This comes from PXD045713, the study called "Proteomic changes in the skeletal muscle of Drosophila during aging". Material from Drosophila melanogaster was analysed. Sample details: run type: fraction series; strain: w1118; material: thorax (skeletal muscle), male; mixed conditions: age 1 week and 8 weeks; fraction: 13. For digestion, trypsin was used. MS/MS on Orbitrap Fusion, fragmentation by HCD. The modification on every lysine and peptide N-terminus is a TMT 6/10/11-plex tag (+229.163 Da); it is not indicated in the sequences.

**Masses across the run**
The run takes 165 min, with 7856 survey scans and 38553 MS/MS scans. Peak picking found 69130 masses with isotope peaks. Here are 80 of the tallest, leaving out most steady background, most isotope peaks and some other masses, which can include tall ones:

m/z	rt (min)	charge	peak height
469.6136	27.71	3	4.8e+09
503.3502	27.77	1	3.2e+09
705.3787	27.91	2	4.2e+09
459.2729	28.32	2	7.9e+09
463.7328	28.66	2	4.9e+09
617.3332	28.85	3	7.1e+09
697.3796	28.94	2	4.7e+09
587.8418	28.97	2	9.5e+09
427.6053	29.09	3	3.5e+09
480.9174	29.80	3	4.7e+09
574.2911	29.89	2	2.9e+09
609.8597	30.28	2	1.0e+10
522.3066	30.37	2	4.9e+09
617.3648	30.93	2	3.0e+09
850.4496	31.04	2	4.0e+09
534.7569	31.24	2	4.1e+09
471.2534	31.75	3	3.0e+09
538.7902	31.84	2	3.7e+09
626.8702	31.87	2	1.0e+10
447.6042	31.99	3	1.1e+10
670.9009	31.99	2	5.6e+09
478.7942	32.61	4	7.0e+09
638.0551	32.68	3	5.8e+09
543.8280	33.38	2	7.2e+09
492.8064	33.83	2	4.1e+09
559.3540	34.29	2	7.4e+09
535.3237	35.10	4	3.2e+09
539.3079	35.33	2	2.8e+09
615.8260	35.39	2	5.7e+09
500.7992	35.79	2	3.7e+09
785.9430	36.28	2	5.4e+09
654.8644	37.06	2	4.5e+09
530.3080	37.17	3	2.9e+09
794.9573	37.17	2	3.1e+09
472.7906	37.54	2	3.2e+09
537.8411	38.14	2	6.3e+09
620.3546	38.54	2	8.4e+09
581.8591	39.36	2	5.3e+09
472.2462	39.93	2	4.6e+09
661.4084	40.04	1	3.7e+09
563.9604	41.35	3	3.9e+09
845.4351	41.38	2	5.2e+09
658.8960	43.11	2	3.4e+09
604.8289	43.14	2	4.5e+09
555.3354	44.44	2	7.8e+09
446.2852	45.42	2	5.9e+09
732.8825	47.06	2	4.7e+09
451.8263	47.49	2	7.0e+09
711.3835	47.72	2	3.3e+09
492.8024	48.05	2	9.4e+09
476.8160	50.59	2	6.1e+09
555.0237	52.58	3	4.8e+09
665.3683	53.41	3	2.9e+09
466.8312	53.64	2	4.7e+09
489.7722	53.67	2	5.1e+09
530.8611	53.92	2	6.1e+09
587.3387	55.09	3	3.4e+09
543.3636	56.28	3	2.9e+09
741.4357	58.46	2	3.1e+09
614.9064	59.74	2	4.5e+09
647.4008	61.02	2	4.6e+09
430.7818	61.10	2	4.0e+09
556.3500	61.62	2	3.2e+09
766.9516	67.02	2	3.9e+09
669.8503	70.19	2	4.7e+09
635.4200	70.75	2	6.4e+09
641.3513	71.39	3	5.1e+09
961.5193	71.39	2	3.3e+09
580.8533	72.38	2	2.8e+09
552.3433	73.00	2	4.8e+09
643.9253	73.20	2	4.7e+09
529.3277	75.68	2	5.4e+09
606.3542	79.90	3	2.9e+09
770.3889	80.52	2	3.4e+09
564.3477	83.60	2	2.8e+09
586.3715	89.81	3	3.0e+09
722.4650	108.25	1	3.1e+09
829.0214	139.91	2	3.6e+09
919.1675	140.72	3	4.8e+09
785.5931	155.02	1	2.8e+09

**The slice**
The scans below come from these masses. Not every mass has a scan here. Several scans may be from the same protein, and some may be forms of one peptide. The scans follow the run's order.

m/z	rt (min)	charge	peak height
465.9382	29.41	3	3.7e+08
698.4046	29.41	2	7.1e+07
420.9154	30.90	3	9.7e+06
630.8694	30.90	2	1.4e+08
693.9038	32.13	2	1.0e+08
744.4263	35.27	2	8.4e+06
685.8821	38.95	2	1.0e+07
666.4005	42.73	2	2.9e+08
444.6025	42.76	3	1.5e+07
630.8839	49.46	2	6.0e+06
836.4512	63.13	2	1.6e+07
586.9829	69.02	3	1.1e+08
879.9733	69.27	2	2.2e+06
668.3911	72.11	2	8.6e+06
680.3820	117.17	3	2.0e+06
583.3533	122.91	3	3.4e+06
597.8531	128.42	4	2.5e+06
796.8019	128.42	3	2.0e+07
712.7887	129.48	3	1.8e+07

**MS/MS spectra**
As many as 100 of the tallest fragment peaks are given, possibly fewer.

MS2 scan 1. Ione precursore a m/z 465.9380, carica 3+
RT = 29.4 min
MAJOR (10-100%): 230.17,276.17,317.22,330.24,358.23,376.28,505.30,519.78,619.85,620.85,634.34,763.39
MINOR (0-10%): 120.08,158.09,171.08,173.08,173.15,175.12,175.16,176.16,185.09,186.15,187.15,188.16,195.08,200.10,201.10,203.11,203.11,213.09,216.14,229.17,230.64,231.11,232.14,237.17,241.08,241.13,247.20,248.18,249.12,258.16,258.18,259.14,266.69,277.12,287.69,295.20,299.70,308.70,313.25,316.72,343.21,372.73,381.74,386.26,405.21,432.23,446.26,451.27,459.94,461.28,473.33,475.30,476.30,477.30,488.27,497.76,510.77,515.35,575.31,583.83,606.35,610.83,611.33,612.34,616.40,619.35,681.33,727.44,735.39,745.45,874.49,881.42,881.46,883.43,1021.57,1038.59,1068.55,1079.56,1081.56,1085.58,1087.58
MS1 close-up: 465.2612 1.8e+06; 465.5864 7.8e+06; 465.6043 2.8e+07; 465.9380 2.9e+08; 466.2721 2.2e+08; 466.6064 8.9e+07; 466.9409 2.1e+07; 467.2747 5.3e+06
Proposed sequence: QFEETRK (confidence 99%)
Annotation: 230.17 = cleaved tag; 317.22 = y3 2+; 358.23 = b1; 376.28 = y1; 505.30 = b2; 634.34 = b3; 763.39 = b4; 330.24 = a1; 515.35 = y2-NH3; 120.08 = immonium F; 381.74 = y4 2+; 616.40 = y3-NH3; 477.30 = a2; 606.35 = a3; 258.18 = y2-NH3 2+; 735.39 = a4; 308.70 = y3-NH3 2+; 266.69 = y2 2+; 277.12 = int. FE; 745.45 = y4-NH3; 510.77 = b6 2+; 258.16 = int. TR; 249.12 = int. FE-CO; 446.26 = y5 2+; 488.27 = b2-NH3; 372.73 = y4-H2O 2+; 459.94 = parent-H2O 3+; 1038.59 = y6; 874.49 = y5-NH3; 1021.57 = y6-NH3

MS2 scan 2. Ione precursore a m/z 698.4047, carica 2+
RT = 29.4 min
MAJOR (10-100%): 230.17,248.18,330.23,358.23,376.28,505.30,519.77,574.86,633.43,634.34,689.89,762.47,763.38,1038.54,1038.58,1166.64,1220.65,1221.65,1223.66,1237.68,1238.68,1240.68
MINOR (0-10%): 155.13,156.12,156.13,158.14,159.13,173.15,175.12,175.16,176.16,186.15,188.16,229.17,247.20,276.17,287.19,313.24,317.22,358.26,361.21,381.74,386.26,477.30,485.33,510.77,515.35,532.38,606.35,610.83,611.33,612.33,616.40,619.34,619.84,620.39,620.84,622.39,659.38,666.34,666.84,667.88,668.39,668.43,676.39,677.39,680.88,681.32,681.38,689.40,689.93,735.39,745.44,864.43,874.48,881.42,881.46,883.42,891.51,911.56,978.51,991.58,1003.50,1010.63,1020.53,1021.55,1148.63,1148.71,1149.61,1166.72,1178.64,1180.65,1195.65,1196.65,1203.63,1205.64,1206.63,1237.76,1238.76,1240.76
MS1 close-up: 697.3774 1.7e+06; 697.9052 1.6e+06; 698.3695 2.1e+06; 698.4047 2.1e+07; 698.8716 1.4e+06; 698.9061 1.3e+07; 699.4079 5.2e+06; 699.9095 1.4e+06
Same neutral mass as scan 1, in a different charge state and at about the same time. Recurring here: that scan's b1, b2, b3, b4, b6 2+, y1, y4 2+ and y6.
Proposed sequence: QFEETRK (confidence 99%)
Annotation: 689.89 = parent-NH3 2+; 230.17 = cleaved tag; 376.28 = y1; 358.23 = b1; 633.43 = y3; 763.38 = b4; 634.34 = b3; 330.23 = a1; 1038.58 = y6; 505.30 = b2; 762.47 = y4; 1020.53 = b6; 1021.55 = y6-NH3; 616.40 = y3-NH3; 689.40 = parent-H2O 2+; 891.51 = y5; 745.44 = y4-NH3; 735.39 = a4; 606.35 = a3; 864.43 = b5; 874.48 = y5-NH3; 477.30 = a2; 510.77 = b6 2+; 515.35 = y2-NH3; 1003.50 = b6-NH3; 381.74 = y4 2+; 532.38 = y2; 358.26 = y1-H2O

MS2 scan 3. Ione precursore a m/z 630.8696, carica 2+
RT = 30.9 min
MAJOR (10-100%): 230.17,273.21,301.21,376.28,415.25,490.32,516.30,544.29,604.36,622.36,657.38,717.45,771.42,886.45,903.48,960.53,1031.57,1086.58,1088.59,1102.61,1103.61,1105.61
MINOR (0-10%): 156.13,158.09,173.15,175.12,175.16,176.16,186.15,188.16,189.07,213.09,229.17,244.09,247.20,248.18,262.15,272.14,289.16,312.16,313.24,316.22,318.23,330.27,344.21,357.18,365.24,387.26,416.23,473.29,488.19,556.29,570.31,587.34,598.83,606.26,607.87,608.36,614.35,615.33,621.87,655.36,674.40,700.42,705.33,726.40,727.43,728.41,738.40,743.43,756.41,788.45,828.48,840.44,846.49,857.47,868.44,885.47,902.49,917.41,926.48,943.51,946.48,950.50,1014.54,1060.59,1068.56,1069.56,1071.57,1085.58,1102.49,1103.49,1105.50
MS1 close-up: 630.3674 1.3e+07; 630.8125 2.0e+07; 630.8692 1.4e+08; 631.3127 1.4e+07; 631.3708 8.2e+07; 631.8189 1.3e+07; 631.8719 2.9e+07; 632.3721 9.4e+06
Proposed sequence: ANELNNK (confidence 99%)
Annotation: 230.17 = cleaved tag; 544.29 = b3; 604.36 = y3; 622.36 = parent-NH3 2+; 301.21 = b1; 657.38 = b4; 717.45 = y4; 376.28 = y1; 516.30 = a3; 490.32 = y2; 771.42 = b5; 273.21 = a1; 415.25 = b2; 960.53 = y6; 885.47 = b6; 846.49 = y5; 621.87 = parent-H2O 2+; 587.34 = y3-NH3; 387.26 = a2; 943.51 = y6-NH3; 473.29 = y2-NH3; 743.43 = a5; 857.47 = a6; 244.09 = int. NE; 828.48 = y5-H2O; 868.44 = b6-NH3; 700.42 = y4-NH3; 357.18 = int. NEL

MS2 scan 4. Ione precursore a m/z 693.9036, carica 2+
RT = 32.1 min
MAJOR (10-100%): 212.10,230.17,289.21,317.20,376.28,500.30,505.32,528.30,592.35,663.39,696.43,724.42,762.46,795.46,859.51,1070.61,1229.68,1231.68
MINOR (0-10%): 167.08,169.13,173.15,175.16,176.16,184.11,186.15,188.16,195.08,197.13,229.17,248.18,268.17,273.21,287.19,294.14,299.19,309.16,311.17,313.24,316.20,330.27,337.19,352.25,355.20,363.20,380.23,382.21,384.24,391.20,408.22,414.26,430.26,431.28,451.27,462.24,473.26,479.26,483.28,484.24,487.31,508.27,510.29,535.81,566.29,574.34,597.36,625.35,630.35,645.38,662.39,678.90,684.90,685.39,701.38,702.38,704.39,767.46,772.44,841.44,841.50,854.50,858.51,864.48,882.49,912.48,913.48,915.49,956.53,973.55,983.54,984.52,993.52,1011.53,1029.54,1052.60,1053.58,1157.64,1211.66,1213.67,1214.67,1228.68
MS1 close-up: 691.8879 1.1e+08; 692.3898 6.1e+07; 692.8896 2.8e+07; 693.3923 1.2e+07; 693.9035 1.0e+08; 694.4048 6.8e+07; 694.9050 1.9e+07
Proposed sequence: SPNPVASEK (confidence 99%)
Annotation: 230.17 = cleaved tag; 317.20 = b1; 859.51 = y6; 663.39 = y4; 592.35 = y3; 528.30 = b3; 289.21 = a1; 1070.61 = y8; 376.28 = y1; 212.10 = int. PN; 724.42 = b5; 505.32 = y2; 500.30 = a3; 696.43 = a5; 795.46 = b6; 762.46 = y5; 169.13 = int. PV-CO; 973.55 = y7; 685.39 = parent-NH3 2+; 625.35 = b4; 684.90 = parent-H2O 2+; 430.26 = y6 2+; 197.13 = int. PV; 408.22 = int. PNPV; 1011.53 = b8; 268.17 = int. PVA; 309.16 = int. PNP; 882.49 = b7; 184.11 = int. PN-CO; 479.26 = int. PNPVA; 841.50 = y6-H2O; 645.38 = y4-H2O; 767.46 = a6; 574.34 = y3-H2O; 956.53 = y7-NH3; 311.17 = int. NPV; 535.81 = y8 2+; 983.54 = a8; 566.29 = int. PNPVAS; 1052.60 = y8-H2O; 597.36 = a4; 355.20 = int. PVAS; 487.31 = y2-H2O; 484.24 = int. PVASE; 414.26 = b2; 854.50 = a7; 1053.58 = y8-NH3; 864.48 = b7-H2O; 382.21 = int. NPVA; 993.52 = b8-H2O; 510.29 = b3-H2O

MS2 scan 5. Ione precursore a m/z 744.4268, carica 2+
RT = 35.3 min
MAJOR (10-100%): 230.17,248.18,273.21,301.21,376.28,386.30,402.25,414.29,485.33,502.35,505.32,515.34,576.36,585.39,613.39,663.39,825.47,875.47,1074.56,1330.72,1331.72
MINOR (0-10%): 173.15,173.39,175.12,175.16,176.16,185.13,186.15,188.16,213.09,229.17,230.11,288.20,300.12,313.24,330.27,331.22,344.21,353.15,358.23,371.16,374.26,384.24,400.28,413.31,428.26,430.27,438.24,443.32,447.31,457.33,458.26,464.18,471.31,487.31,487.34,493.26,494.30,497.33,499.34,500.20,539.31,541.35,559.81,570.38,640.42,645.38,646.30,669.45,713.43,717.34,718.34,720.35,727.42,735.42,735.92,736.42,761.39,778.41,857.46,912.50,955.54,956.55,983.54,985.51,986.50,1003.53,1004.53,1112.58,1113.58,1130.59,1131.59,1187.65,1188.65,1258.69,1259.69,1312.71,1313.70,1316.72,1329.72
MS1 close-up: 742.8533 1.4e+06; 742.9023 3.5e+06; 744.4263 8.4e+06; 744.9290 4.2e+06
Proposed sequence: ALAQPDSAEK (confidence 99%)
Annotation: 230.17 = cleaved tag; 875.47 = y6; 301.21 = b1; 613.39 = b4; 485.33 = b3; 414.29 = b2; 663.39 = y4; 376.28 = y1; 273.21 = a1; 585.39 = a4; 505.32 = y2; 386.30 = a2; 825.47 = b6; 1074.56 = y8; 576.36 = y3; 457.33 = a3; 986.50 = y7-NH3; 1188.65 = y9 isotope; 778.41 = y5; 1004.53 = y7 isotope; 1187.65 = y9; 736.42 = parent-NH3 2+ isotope; 1003.53 = y7; 1113.58 = b9 isotope; 912.50 = b7; 1112.58 = b9; 735.92 = parent-NH3 2+; 857.46 = y6-H2O; 985.51 = y7-H2O; 983.54 = b8; 645.38 = y4-H2O; 500.20 = int. PDSAE; 213.09 = int. PD; 300.12 = int. PDS; 487.31 = y2-H2O; 185.13 = int. LA; 438.24 = y6 2+; 761.39 = y5-NH3; 371.16 = int. PDSA; 956.55 = a8 isotope; 493.26 = y7-H2O 2+; 735.42 = parent-H2O 2+; 955.54 = a8

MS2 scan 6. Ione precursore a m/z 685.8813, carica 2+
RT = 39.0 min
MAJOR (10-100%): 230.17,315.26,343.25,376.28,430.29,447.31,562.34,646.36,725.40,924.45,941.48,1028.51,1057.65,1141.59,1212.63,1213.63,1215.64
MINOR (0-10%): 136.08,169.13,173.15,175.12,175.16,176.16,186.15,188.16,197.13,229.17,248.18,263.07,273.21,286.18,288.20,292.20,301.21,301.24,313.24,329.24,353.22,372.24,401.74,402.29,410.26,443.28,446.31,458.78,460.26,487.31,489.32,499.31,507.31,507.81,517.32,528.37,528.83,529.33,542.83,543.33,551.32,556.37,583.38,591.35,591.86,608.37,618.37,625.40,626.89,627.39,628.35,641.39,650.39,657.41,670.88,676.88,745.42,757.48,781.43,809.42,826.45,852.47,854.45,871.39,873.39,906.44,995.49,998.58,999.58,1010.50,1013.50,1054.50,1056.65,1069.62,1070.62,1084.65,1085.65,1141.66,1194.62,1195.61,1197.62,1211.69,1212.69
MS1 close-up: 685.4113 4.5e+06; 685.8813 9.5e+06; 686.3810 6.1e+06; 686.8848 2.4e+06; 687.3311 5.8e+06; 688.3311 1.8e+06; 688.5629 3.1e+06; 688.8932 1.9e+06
Proposed sequence: LSSEYDAK (confidence 99%)
Annotation: 230.17 = cleaved tag; 447.31 = y2; 924.45 = b6; 1028.51 = y7; 343.25 = b1; 376.28 = y1; 646.36 = b4; 315.26 = a1; 725.40 = y4; 430.29 = b2; 562.34 = y3; 941.48 = y6; 809.42 = b5; 995.49 = b7; 618.37 = a4; 517.32 = b3; 676.88 = parent-H2O 2+; 854.45 = y5; 781.43 = a5; 402.29 = a2; 489.32 = a3; 1010.50 = y7-H2O; 136.08 = immonium Y; 906.44 = b6-H2O; 628.35 = b4-H2O; 499.31 = b3-H2O

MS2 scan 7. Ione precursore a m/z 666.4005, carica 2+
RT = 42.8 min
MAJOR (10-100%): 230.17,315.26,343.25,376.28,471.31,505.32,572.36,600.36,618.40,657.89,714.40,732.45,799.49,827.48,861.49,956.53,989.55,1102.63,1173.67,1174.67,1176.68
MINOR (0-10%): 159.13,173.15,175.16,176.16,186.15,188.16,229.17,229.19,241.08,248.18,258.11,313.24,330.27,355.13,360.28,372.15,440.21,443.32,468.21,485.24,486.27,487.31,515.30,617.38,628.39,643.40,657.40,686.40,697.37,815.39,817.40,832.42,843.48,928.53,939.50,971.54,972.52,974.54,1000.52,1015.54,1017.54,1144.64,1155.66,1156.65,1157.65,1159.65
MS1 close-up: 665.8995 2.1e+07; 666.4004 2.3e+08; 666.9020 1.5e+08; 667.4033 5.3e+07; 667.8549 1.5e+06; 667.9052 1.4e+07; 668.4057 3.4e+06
Proposed sequence: LQENIEK (confidence 99%)
Annotation: 230.17 = cleaved tag; 343.25 = b1; 376.28 = y1; 714.40 = b4; 505.32 = y2; 315.26 = a1; 471.31 = b2; 989.55 = y6; 732.45 = y4; 600.36 = b3; 827.48 = b5; 861.49 = y5; 956.53 = b6; 657.89 = parent-NH3 2+; 618.40 = y3; 799.49 = a5; 572.36 = a3; 972.52 = y6-NH3; 686.40 = a4; 657.40 = parent-H2O 2+; 443.32 = a2; 843.48 = y5-H2O; 971.54 = y6-H2O; 928.53 = a6; 487.31 = y2-H2O; 372.15 = int. QEN; 258.11 = int. QE; 485.24 = int. QENI; 939.50 = b6-NH3; 697.37 = b4-NH3; 486.27 = y6-H2O 2+

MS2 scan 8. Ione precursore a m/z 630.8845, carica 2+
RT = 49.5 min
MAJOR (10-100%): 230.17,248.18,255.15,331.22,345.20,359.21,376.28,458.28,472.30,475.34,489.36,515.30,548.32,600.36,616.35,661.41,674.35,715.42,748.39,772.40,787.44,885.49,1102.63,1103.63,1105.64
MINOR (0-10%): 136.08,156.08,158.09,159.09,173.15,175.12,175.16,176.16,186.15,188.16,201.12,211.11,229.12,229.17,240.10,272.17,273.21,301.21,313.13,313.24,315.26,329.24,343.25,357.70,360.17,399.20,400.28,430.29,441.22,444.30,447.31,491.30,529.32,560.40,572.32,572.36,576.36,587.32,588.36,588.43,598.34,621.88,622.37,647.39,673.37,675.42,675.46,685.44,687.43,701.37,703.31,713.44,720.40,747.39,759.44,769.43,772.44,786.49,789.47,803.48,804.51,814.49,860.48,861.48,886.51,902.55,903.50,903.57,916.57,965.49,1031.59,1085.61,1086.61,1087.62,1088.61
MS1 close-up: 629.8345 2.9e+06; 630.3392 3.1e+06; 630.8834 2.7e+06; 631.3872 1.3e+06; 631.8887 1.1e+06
Proposed sequence: DLNEALK (confidence 85%); else DINEALK (confidence 10%)
Annotation, assuming the first: 230.17 = cleaved tag; 376.28 = y1; 772.40 = b5; 489.36 = y2; 885.49 = b6; 345.20 = b1; 458.28 = b2; 701.37 = b4; 572.32 = b3; 560.40 = y3; 430.29 = a2; 621.88 = parent-H2O 2+; 803.48 = y5; 916.57 = y6; 622.37 = parent-NH3 2+; 673.37 = a4

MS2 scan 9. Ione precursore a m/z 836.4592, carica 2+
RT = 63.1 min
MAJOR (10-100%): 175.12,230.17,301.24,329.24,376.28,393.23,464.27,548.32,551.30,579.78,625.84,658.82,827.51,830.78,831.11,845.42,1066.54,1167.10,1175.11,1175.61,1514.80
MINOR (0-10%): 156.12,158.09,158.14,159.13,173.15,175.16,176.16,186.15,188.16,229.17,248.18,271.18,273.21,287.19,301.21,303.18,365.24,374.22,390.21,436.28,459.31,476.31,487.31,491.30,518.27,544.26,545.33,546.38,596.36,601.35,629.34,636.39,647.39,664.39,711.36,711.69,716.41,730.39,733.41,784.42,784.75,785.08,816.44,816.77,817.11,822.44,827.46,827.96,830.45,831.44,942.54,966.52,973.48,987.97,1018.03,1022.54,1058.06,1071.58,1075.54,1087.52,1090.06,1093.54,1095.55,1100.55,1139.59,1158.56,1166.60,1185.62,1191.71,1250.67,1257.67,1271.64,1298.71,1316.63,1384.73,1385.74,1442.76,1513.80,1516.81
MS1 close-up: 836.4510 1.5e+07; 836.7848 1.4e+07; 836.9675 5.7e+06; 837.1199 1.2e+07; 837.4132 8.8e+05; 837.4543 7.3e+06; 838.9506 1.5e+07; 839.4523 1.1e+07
Proposed sequence: GSLNEDQNALLLR (confidence 90%)
Annotation: 230.17 = cleaved tag; 175.12 = y1; 827.51 = y7; 845.42 = b6; 827.96 = parent-NH3 2+; 1158.56 = b9; 730.39 = b5; 374.22 = b2; 601.35 = b4; 942.54 = y8; 827.46 = parent-H2O 2+; 1087.52 = b8; 1271.64 = b10; 973.48 = b7; 487.31 = b3; 1185.62 = y10; 287.19 = b1; 271.18 = y2-NH3; 1385.74 = y12; 459.31 = a3; 158.09 = y1-NH3; 1298.71 = y11; 1384.73 = b11; 1071.58 = y9

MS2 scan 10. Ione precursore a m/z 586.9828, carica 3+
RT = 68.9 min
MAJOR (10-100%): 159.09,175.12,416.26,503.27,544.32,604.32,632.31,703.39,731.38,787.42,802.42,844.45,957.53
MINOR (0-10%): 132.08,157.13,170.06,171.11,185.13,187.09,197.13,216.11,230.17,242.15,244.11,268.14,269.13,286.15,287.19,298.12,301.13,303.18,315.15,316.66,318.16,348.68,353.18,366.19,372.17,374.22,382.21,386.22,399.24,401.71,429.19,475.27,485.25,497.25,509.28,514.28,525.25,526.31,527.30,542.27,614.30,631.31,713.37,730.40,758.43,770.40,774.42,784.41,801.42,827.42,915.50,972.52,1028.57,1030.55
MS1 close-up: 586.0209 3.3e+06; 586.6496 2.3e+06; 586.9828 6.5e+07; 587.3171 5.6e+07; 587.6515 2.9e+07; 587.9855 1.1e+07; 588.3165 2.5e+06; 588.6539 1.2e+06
Proposed sequence: GSEEVAIGGWQLQR (confidence 99%)
Annotation: 632.31 = b4; 844.45 = y7; 802.42 = b6; 731.38 = b5; 787.42 = y6; 503.27 = b3; 159.09 = immonium W; 604.32 = a4; 544.32 = y4; 703.39 = a5; 957.53 = y8; 175.12 = y1; 416.26 = y3; 730.40 = y5; 774.42 = a6; 303.18 = y2; 1028.57 = y9; 527.30 = y4-NH3; 286.15 = y2-NH3; 157.13 = int. AI-CO; 301.13 = int. GGW; 429.19 = int. GGWQ; 244.11 = int. GW; 315.15 = int. WQ; 827.42 = y7-NH3; 374.22 = b2; 475.27 = a3; 399.24 = y3-NH3; 242.15 = int. QL; 230.17 = cleaved tag; 372.17 = int. GWQ; 915.50 = b7; 216.11 = int. GW-CO; 713.37 = b5-H2O; 784.41 = b6-H2O; 171.11 = int. VA; 614.30 = b4-H2O; 972.52 = b8; 287.19 = b1; 185.13 = int. AI; 526.31 = y4-H2O; 485.25 = b3-H2O; 770.40 = y6-NH3

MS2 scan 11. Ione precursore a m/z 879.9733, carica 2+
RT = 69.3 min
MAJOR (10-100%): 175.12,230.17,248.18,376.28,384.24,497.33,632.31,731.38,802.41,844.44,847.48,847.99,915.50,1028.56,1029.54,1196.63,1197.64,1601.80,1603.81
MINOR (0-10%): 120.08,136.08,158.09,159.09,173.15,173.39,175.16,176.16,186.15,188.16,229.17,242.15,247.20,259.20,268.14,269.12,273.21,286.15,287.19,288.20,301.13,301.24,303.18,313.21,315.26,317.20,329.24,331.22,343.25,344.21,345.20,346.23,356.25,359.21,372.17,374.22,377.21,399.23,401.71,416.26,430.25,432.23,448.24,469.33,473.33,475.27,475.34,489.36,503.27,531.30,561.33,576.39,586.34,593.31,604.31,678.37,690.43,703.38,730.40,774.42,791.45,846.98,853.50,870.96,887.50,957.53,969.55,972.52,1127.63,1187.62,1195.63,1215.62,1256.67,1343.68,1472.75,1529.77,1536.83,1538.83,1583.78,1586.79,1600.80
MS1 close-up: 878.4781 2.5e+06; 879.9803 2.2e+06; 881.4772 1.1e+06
Same neutral mass as scan 10, at another charge and at about the same time. Shared peaks include that scan's b8, y1, y2, y3, y5, y7, y8 and y9.
Proposed sequence: GSEEVAIGGWQLQR (confidence 99%)
Annotation: 230.17 = cleaved tag; 802.41 = b6; 175.12 = y1; 632.31 = b4; 731.38 = b5; 1028.56 = y9; 1029.54 = b9; 915.50 = b7; 844.44 = y7; 159.09 = immonium W; 1127.63 = y10; 503.27 = b3; 703.38 = a5; 972.52 = b8; 475.27 = a3; 604.31 = a4; 1256.67 = y11; 374.22 = b2; 287.19 = b1; 286.15 = y2-NH3; 346.23 = a2; 957.53 = y8; 158.09 = y1-NH3; 1215.62 = b10; 870.96 = parent-H2O 2+; 1187.62 = a10; 1343.68 = b11; 774.42 = a6; 399.23 = y3-NH3; 416.26 = y3; 1472.75 = y13; 259.20 = a1; 242.15 = int. AIG; 303.18 = y2; 372.17 = int. GWQ; 301.13 = int. GGW; 887.50 = a7; 730.40 = y5
Likely also present: M[Oxidation]AIPMNYNSLK [z=2] - 376.28 = y1; 448.24 = b2; 489.36 = y2; 561.33 = b3; 576.39 = y3; 690.43 = y4; 853.50 = y5; 1195.63 = y8

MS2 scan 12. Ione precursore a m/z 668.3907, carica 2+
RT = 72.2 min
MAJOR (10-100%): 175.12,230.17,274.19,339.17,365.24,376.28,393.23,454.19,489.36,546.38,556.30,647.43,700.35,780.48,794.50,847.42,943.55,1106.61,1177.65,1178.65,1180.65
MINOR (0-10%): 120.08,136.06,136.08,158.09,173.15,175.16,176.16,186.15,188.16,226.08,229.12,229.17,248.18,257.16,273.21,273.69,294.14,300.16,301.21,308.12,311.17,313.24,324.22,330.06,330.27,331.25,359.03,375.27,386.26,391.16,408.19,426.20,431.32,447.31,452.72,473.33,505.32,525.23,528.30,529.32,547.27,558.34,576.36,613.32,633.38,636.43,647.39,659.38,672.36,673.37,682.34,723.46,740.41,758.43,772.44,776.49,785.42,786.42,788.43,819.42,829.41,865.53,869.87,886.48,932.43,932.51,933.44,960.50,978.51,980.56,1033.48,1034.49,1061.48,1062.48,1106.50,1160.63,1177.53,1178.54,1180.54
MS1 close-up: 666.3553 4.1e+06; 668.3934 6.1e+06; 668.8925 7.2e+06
Proposed sequence: YYGSFLK (confidence 99%)
Annotation: 230.17 = cleaved tag; 376.28 = y1; 393.23 = b1; 943.55 = y6; 780.48 = y5; 365.24 = a1; 847.42 = b5; 700.35 = b4; 489.36 = y2; 556.30 = b2; 960.50 = b6; 636.43 = y3; 819.42 = a5; 613.32 = b3; 723.46 = y4; 528.30 = a2; 672.36 = a4; 120.08 = immonium F; 136.08 = immonium Y; 829.41 = b5-H2O; 932.51 = a6; 682.34 = b4-H2O; 659.38 = parent-H2O 2+; 308.12 = int. YGS

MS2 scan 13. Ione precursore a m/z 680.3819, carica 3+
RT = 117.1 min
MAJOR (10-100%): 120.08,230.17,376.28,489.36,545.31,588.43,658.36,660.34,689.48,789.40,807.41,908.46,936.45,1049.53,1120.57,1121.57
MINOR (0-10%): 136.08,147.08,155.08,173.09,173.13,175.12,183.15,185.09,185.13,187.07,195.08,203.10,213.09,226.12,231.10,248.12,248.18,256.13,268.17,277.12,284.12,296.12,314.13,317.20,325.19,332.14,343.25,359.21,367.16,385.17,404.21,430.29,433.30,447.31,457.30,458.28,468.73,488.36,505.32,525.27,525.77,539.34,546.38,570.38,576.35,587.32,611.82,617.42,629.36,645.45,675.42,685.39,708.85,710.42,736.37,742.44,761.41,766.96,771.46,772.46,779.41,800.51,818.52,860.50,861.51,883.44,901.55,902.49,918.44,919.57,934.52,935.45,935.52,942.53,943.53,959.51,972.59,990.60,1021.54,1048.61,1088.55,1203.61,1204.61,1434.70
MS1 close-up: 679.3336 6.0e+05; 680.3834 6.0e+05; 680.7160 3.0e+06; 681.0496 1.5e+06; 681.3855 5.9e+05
Proposed sequence: SIDDFELATETVLK (confidence 99%)
Annotation: 936.45 = b6; 489.36 = y2; 376.28 = y1; 660.34 = b4; 807.41 = b5; 230.17 = cleaved tag; 689.48 = y4; 120.08 = immonium F; 1049.53 = b7; 588.43 = y3; 789.40 = b5-H2O; 1121.57 = b8 isotope; 1120.57 = b8; 545.31 = b3; 908.46 = a6; 314.13 = int. TET-H2O; 919.57 = y6; 818.52 = y5; 231.10 = int. TE; 213.09 = int. TE-H2O; 430.29 = b2; 203.10 = int. TE-CO; 173.09 = int. AT; 277.12 = int. FE; 317.20 = b1; 155.08 = int. AT-H2O; 1021.54 = a7; 990.60 = y7; 800.51 = y5-H2O; 972.59 = y7-H2O; 901.55 = y6-H2O; 1204.61 = b9-H2O isotope; 332.14 = int. TET; 779.41 = a5; 1203.61 = b9-H2O; 185.13 = int. LA; 918.44 = b6-H2O

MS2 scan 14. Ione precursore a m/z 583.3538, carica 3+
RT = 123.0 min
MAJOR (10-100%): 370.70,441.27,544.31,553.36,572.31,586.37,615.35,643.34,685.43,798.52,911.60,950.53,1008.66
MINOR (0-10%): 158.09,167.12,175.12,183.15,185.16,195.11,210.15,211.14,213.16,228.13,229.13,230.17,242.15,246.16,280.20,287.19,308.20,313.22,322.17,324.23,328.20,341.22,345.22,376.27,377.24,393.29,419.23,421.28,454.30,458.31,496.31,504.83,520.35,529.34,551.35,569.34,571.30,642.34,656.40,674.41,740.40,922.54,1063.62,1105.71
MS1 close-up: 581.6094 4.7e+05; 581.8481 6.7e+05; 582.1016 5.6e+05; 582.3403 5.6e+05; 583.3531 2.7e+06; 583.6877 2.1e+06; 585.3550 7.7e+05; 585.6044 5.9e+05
Proposed sequence: GPGMAPPLLVGAIVAR (confidence 99%)
Annotation: 643.34 = b5; 586.37 = y6; 572.31 = b4; 685.43 = y7; 1008.66 = y10; 798.52 = y8; 615.35 = a5; 950.53 = b8; 544.31 = a4; 441.27 = b3; 553.36 = y11 2+; 911.60 = y9; 308.20 = int. PPL; 175.12 = y1; 529.34 = y5; 421.28 = int. PPLL; 183.15 = int. PL-CO; 211.14 = int. PL; 922.54 = a8; 242.15 = int. GAI; 458.31 = y4; 341.22 = int. LVGA; 1105.71 = y11; 1063.62 = b9; 230.17 = cleaved tag; 324.23 = int. PLL; 345.22 = y3; 287.19 = b1; 328.20 = y3-NH3; 185.16 = int. LV-CO; 504.83 = y10 2+; 229.13 = y2-NH3; 740.40 = b6; 228.13 = int. VGA; 246.16 = y2; 195.11 = int. PP; 520.35 = int. PPLLV; 551.35 = int. PLLVGA; 158.09 = y1-NH3; 569.34 = y6-NH3; 213.16 = int. LV; 167.12 = int. PP-CO

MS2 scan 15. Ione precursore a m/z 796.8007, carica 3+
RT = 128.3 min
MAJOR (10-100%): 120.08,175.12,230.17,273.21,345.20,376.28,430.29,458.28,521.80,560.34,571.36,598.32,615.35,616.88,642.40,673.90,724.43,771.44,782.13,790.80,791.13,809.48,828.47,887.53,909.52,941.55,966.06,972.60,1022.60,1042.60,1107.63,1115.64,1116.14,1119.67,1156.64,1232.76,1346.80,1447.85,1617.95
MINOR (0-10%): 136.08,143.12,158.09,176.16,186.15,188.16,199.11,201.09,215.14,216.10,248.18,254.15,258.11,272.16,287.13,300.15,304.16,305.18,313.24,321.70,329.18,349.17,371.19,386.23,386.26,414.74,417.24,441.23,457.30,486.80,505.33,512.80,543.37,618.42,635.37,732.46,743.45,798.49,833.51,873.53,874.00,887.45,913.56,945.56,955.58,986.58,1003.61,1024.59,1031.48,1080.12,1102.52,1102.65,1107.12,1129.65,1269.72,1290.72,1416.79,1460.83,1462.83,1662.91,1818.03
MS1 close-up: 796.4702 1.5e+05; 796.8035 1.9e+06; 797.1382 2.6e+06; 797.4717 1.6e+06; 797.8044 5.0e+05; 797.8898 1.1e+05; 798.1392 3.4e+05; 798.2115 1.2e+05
Proposed sequence: DILAEGITNLFKPTIER (confidence 99%)
Annotation: 828.47 = b6; 230.17 = cleaved tag; 345.20 = b1; 615.35 = y5; 571.36 = b3; 642.40 = b4; 175.12 = y1; 458.28 = b2; 771.44 = b5; 1119.67 = y7; 941.55 = b7; 887.53 = b12 2+; 972.60 = y6; 430.29 = a2; 1447.85 = y10; 791.13 = parent-NH3 3+; 724.43 = y10 2+; 909.52 = y14 2+; 1346.80 = y9; 809.48 = y12 2+; 966.06 = y15 2+; 1156.64 = b9; 1107.63 = b16 2+; 598.32 = y5-NH3; 1042.60 = b8; 616.88 = y8 2+; 1232.76 = y8; 1022.60 = y16 2+; 560.34 = y7 2+; 673.90 = y9 2+; 120.08 = immonium F; 790.80 = parent-H2O 3+; 1617.95 = y12; 1269.72 = b10; 913.56 = a7; 955.58 = y6-NH3; 743.45 = a5; 505.33 = int. FK; 304.16 = y2; 1102.65 = y7-NH3; 874.00 = y13 2+; 1416.79 = b11; 486.80 = y6 2+; 543.37 = a3; 258.11 = int. AEG; 1024.59 = b8-H2O; 216.10 = int. TN; 1818.03 = y14; 300.15 = int. EGI; 618.42 = int. LFK; 371.19 = int. LAEG; 272.16 = int. GIT; 215.14 = int. IT; 441.23 = int. PTIE; 986.58 = b14 2+; 732.46 = int. NLFK; 254.15 = int. GIT-H2O; 199.11 = int. PT; 417.24 = y3; 201.09 = int. AE; 158.09 = y1-NH3; 287.13 = y2-NH3; 329.18 = int. ITN

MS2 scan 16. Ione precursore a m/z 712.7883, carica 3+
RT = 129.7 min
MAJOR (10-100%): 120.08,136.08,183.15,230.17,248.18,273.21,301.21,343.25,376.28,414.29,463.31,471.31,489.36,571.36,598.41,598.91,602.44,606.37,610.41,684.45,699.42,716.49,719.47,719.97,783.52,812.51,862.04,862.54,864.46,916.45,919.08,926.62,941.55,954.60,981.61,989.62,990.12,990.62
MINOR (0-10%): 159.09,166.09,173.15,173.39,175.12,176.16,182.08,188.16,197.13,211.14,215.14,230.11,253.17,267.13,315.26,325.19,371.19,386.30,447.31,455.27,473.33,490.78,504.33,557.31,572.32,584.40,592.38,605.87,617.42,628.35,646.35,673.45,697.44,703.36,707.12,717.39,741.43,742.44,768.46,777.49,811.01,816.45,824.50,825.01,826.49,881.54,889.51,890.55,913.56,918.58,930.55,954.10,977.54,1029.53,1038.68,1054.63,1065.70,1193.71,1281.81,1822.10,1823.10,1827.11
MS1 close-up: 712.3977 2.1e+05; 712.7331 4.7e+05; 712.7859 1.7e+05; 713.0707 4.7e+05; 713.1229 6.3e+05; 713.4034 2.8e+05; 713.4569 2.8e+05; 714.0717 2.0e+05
Proposed sequence: AIGLDLELRPINLLK (confidence 99%)
Annotation: 230.17 = cleaved tag; 376.28 = y1; 699.42 = b5; 598.91 = y8 2+ isotope; 598.41 = y8 2+; 926.62 = y6; 301.21 = b1; 941.55 = b7; 719.47 = y10 2+; 489.36 = y2; 414.29 = b2; 273.21 = a1; 716.49 = y4; 812.51 = b6; 471.31 = b3; 602.44 = y3; 862.04 = y13 2+; 605.87 = b9 2+; 584.40 = b4; 386.30 = a2; 325.19 = int. PIN; 825.01 = y12-NH3 2+; 918.58 = y14 2+; 1193.71 = b9-NH3; 913.56 = a7; 824.50 = b13 2+; 1054.63 = b8; 707.12 = parent-NH3 3+; 1065.70 = y7-NH3

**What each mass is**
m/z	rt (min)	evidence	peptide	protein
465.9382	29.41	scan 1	QFEETRK	Lam
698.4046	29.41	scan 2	QFEETRK	Lam
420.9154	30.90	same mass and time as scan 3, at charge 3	ANELNNK	Lam
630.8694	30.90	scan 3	ANELNNK	Lam
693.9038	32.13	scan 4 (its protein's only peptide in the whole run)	SPNPVASEK	babos (rests on one peptide)
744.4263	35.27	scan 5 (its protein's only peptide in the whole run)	ALAQPDSAEK	HUWE1 (rests on one peptide)
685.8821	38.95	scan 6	LSSEYDAK	Lam
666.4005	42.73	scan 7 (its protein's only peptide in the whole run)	LQENIEK	LD29322p (Q9VH64) (rests on one peptide)
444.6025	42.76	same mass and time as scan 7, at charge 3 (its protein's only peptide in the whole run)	LQENIEK	LD29322p (Q9VH64) (rests on one peptide)
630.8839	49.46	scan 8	DLNEALK	Lam (or a close relative)
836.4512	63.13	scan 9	GSLNEDQNALLLR	Ufl1
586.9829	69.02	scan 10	GSEEVAIGGWQLQR	Lam
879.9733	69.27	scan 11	GSEEVAIGGWQLQR	Lam
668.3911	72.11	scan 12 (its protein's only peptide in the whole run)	YYGSFLK	GckIII (rests on one peptide)
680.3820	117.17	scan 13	SIDDFELATETVLK	Ufl1
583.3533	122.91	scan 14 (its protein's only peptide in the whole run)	GPGMAPPLLVGAIVAR	Tcs3 (rests on one peptide)
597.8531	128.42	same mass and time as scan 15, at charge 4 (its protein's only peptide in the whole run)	DILAEGITNLFKPTIER	Snapin (rests on one peptide)
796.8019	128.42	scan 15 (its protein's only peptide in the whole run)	DILAEGITNLFKPTIER	Snapin (rests on one peptide)
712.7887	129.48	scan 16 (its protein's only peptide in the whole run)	AIGLDLELRPINLLK	MIP15314p (D2NUG2) (rests on one peptide)

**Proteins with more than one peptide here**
- Scans 1, 2, 3, 6, 8, 10 and 11: 5 peptides of Lamin Dm0 (Lam, P08928). These scans cover residues 164-170, 184-190, 198-204, 256-263 and 491-504 of its 622 residues. 1 of the peptides could also come from a close relative.
- Scans 9 and 13: 2 peptides of E3 UFM1-protein ligase 1 homolog (Ufl1, Q9VI55). These scans cover residues 638-651 and 722-734 of its 782 residues.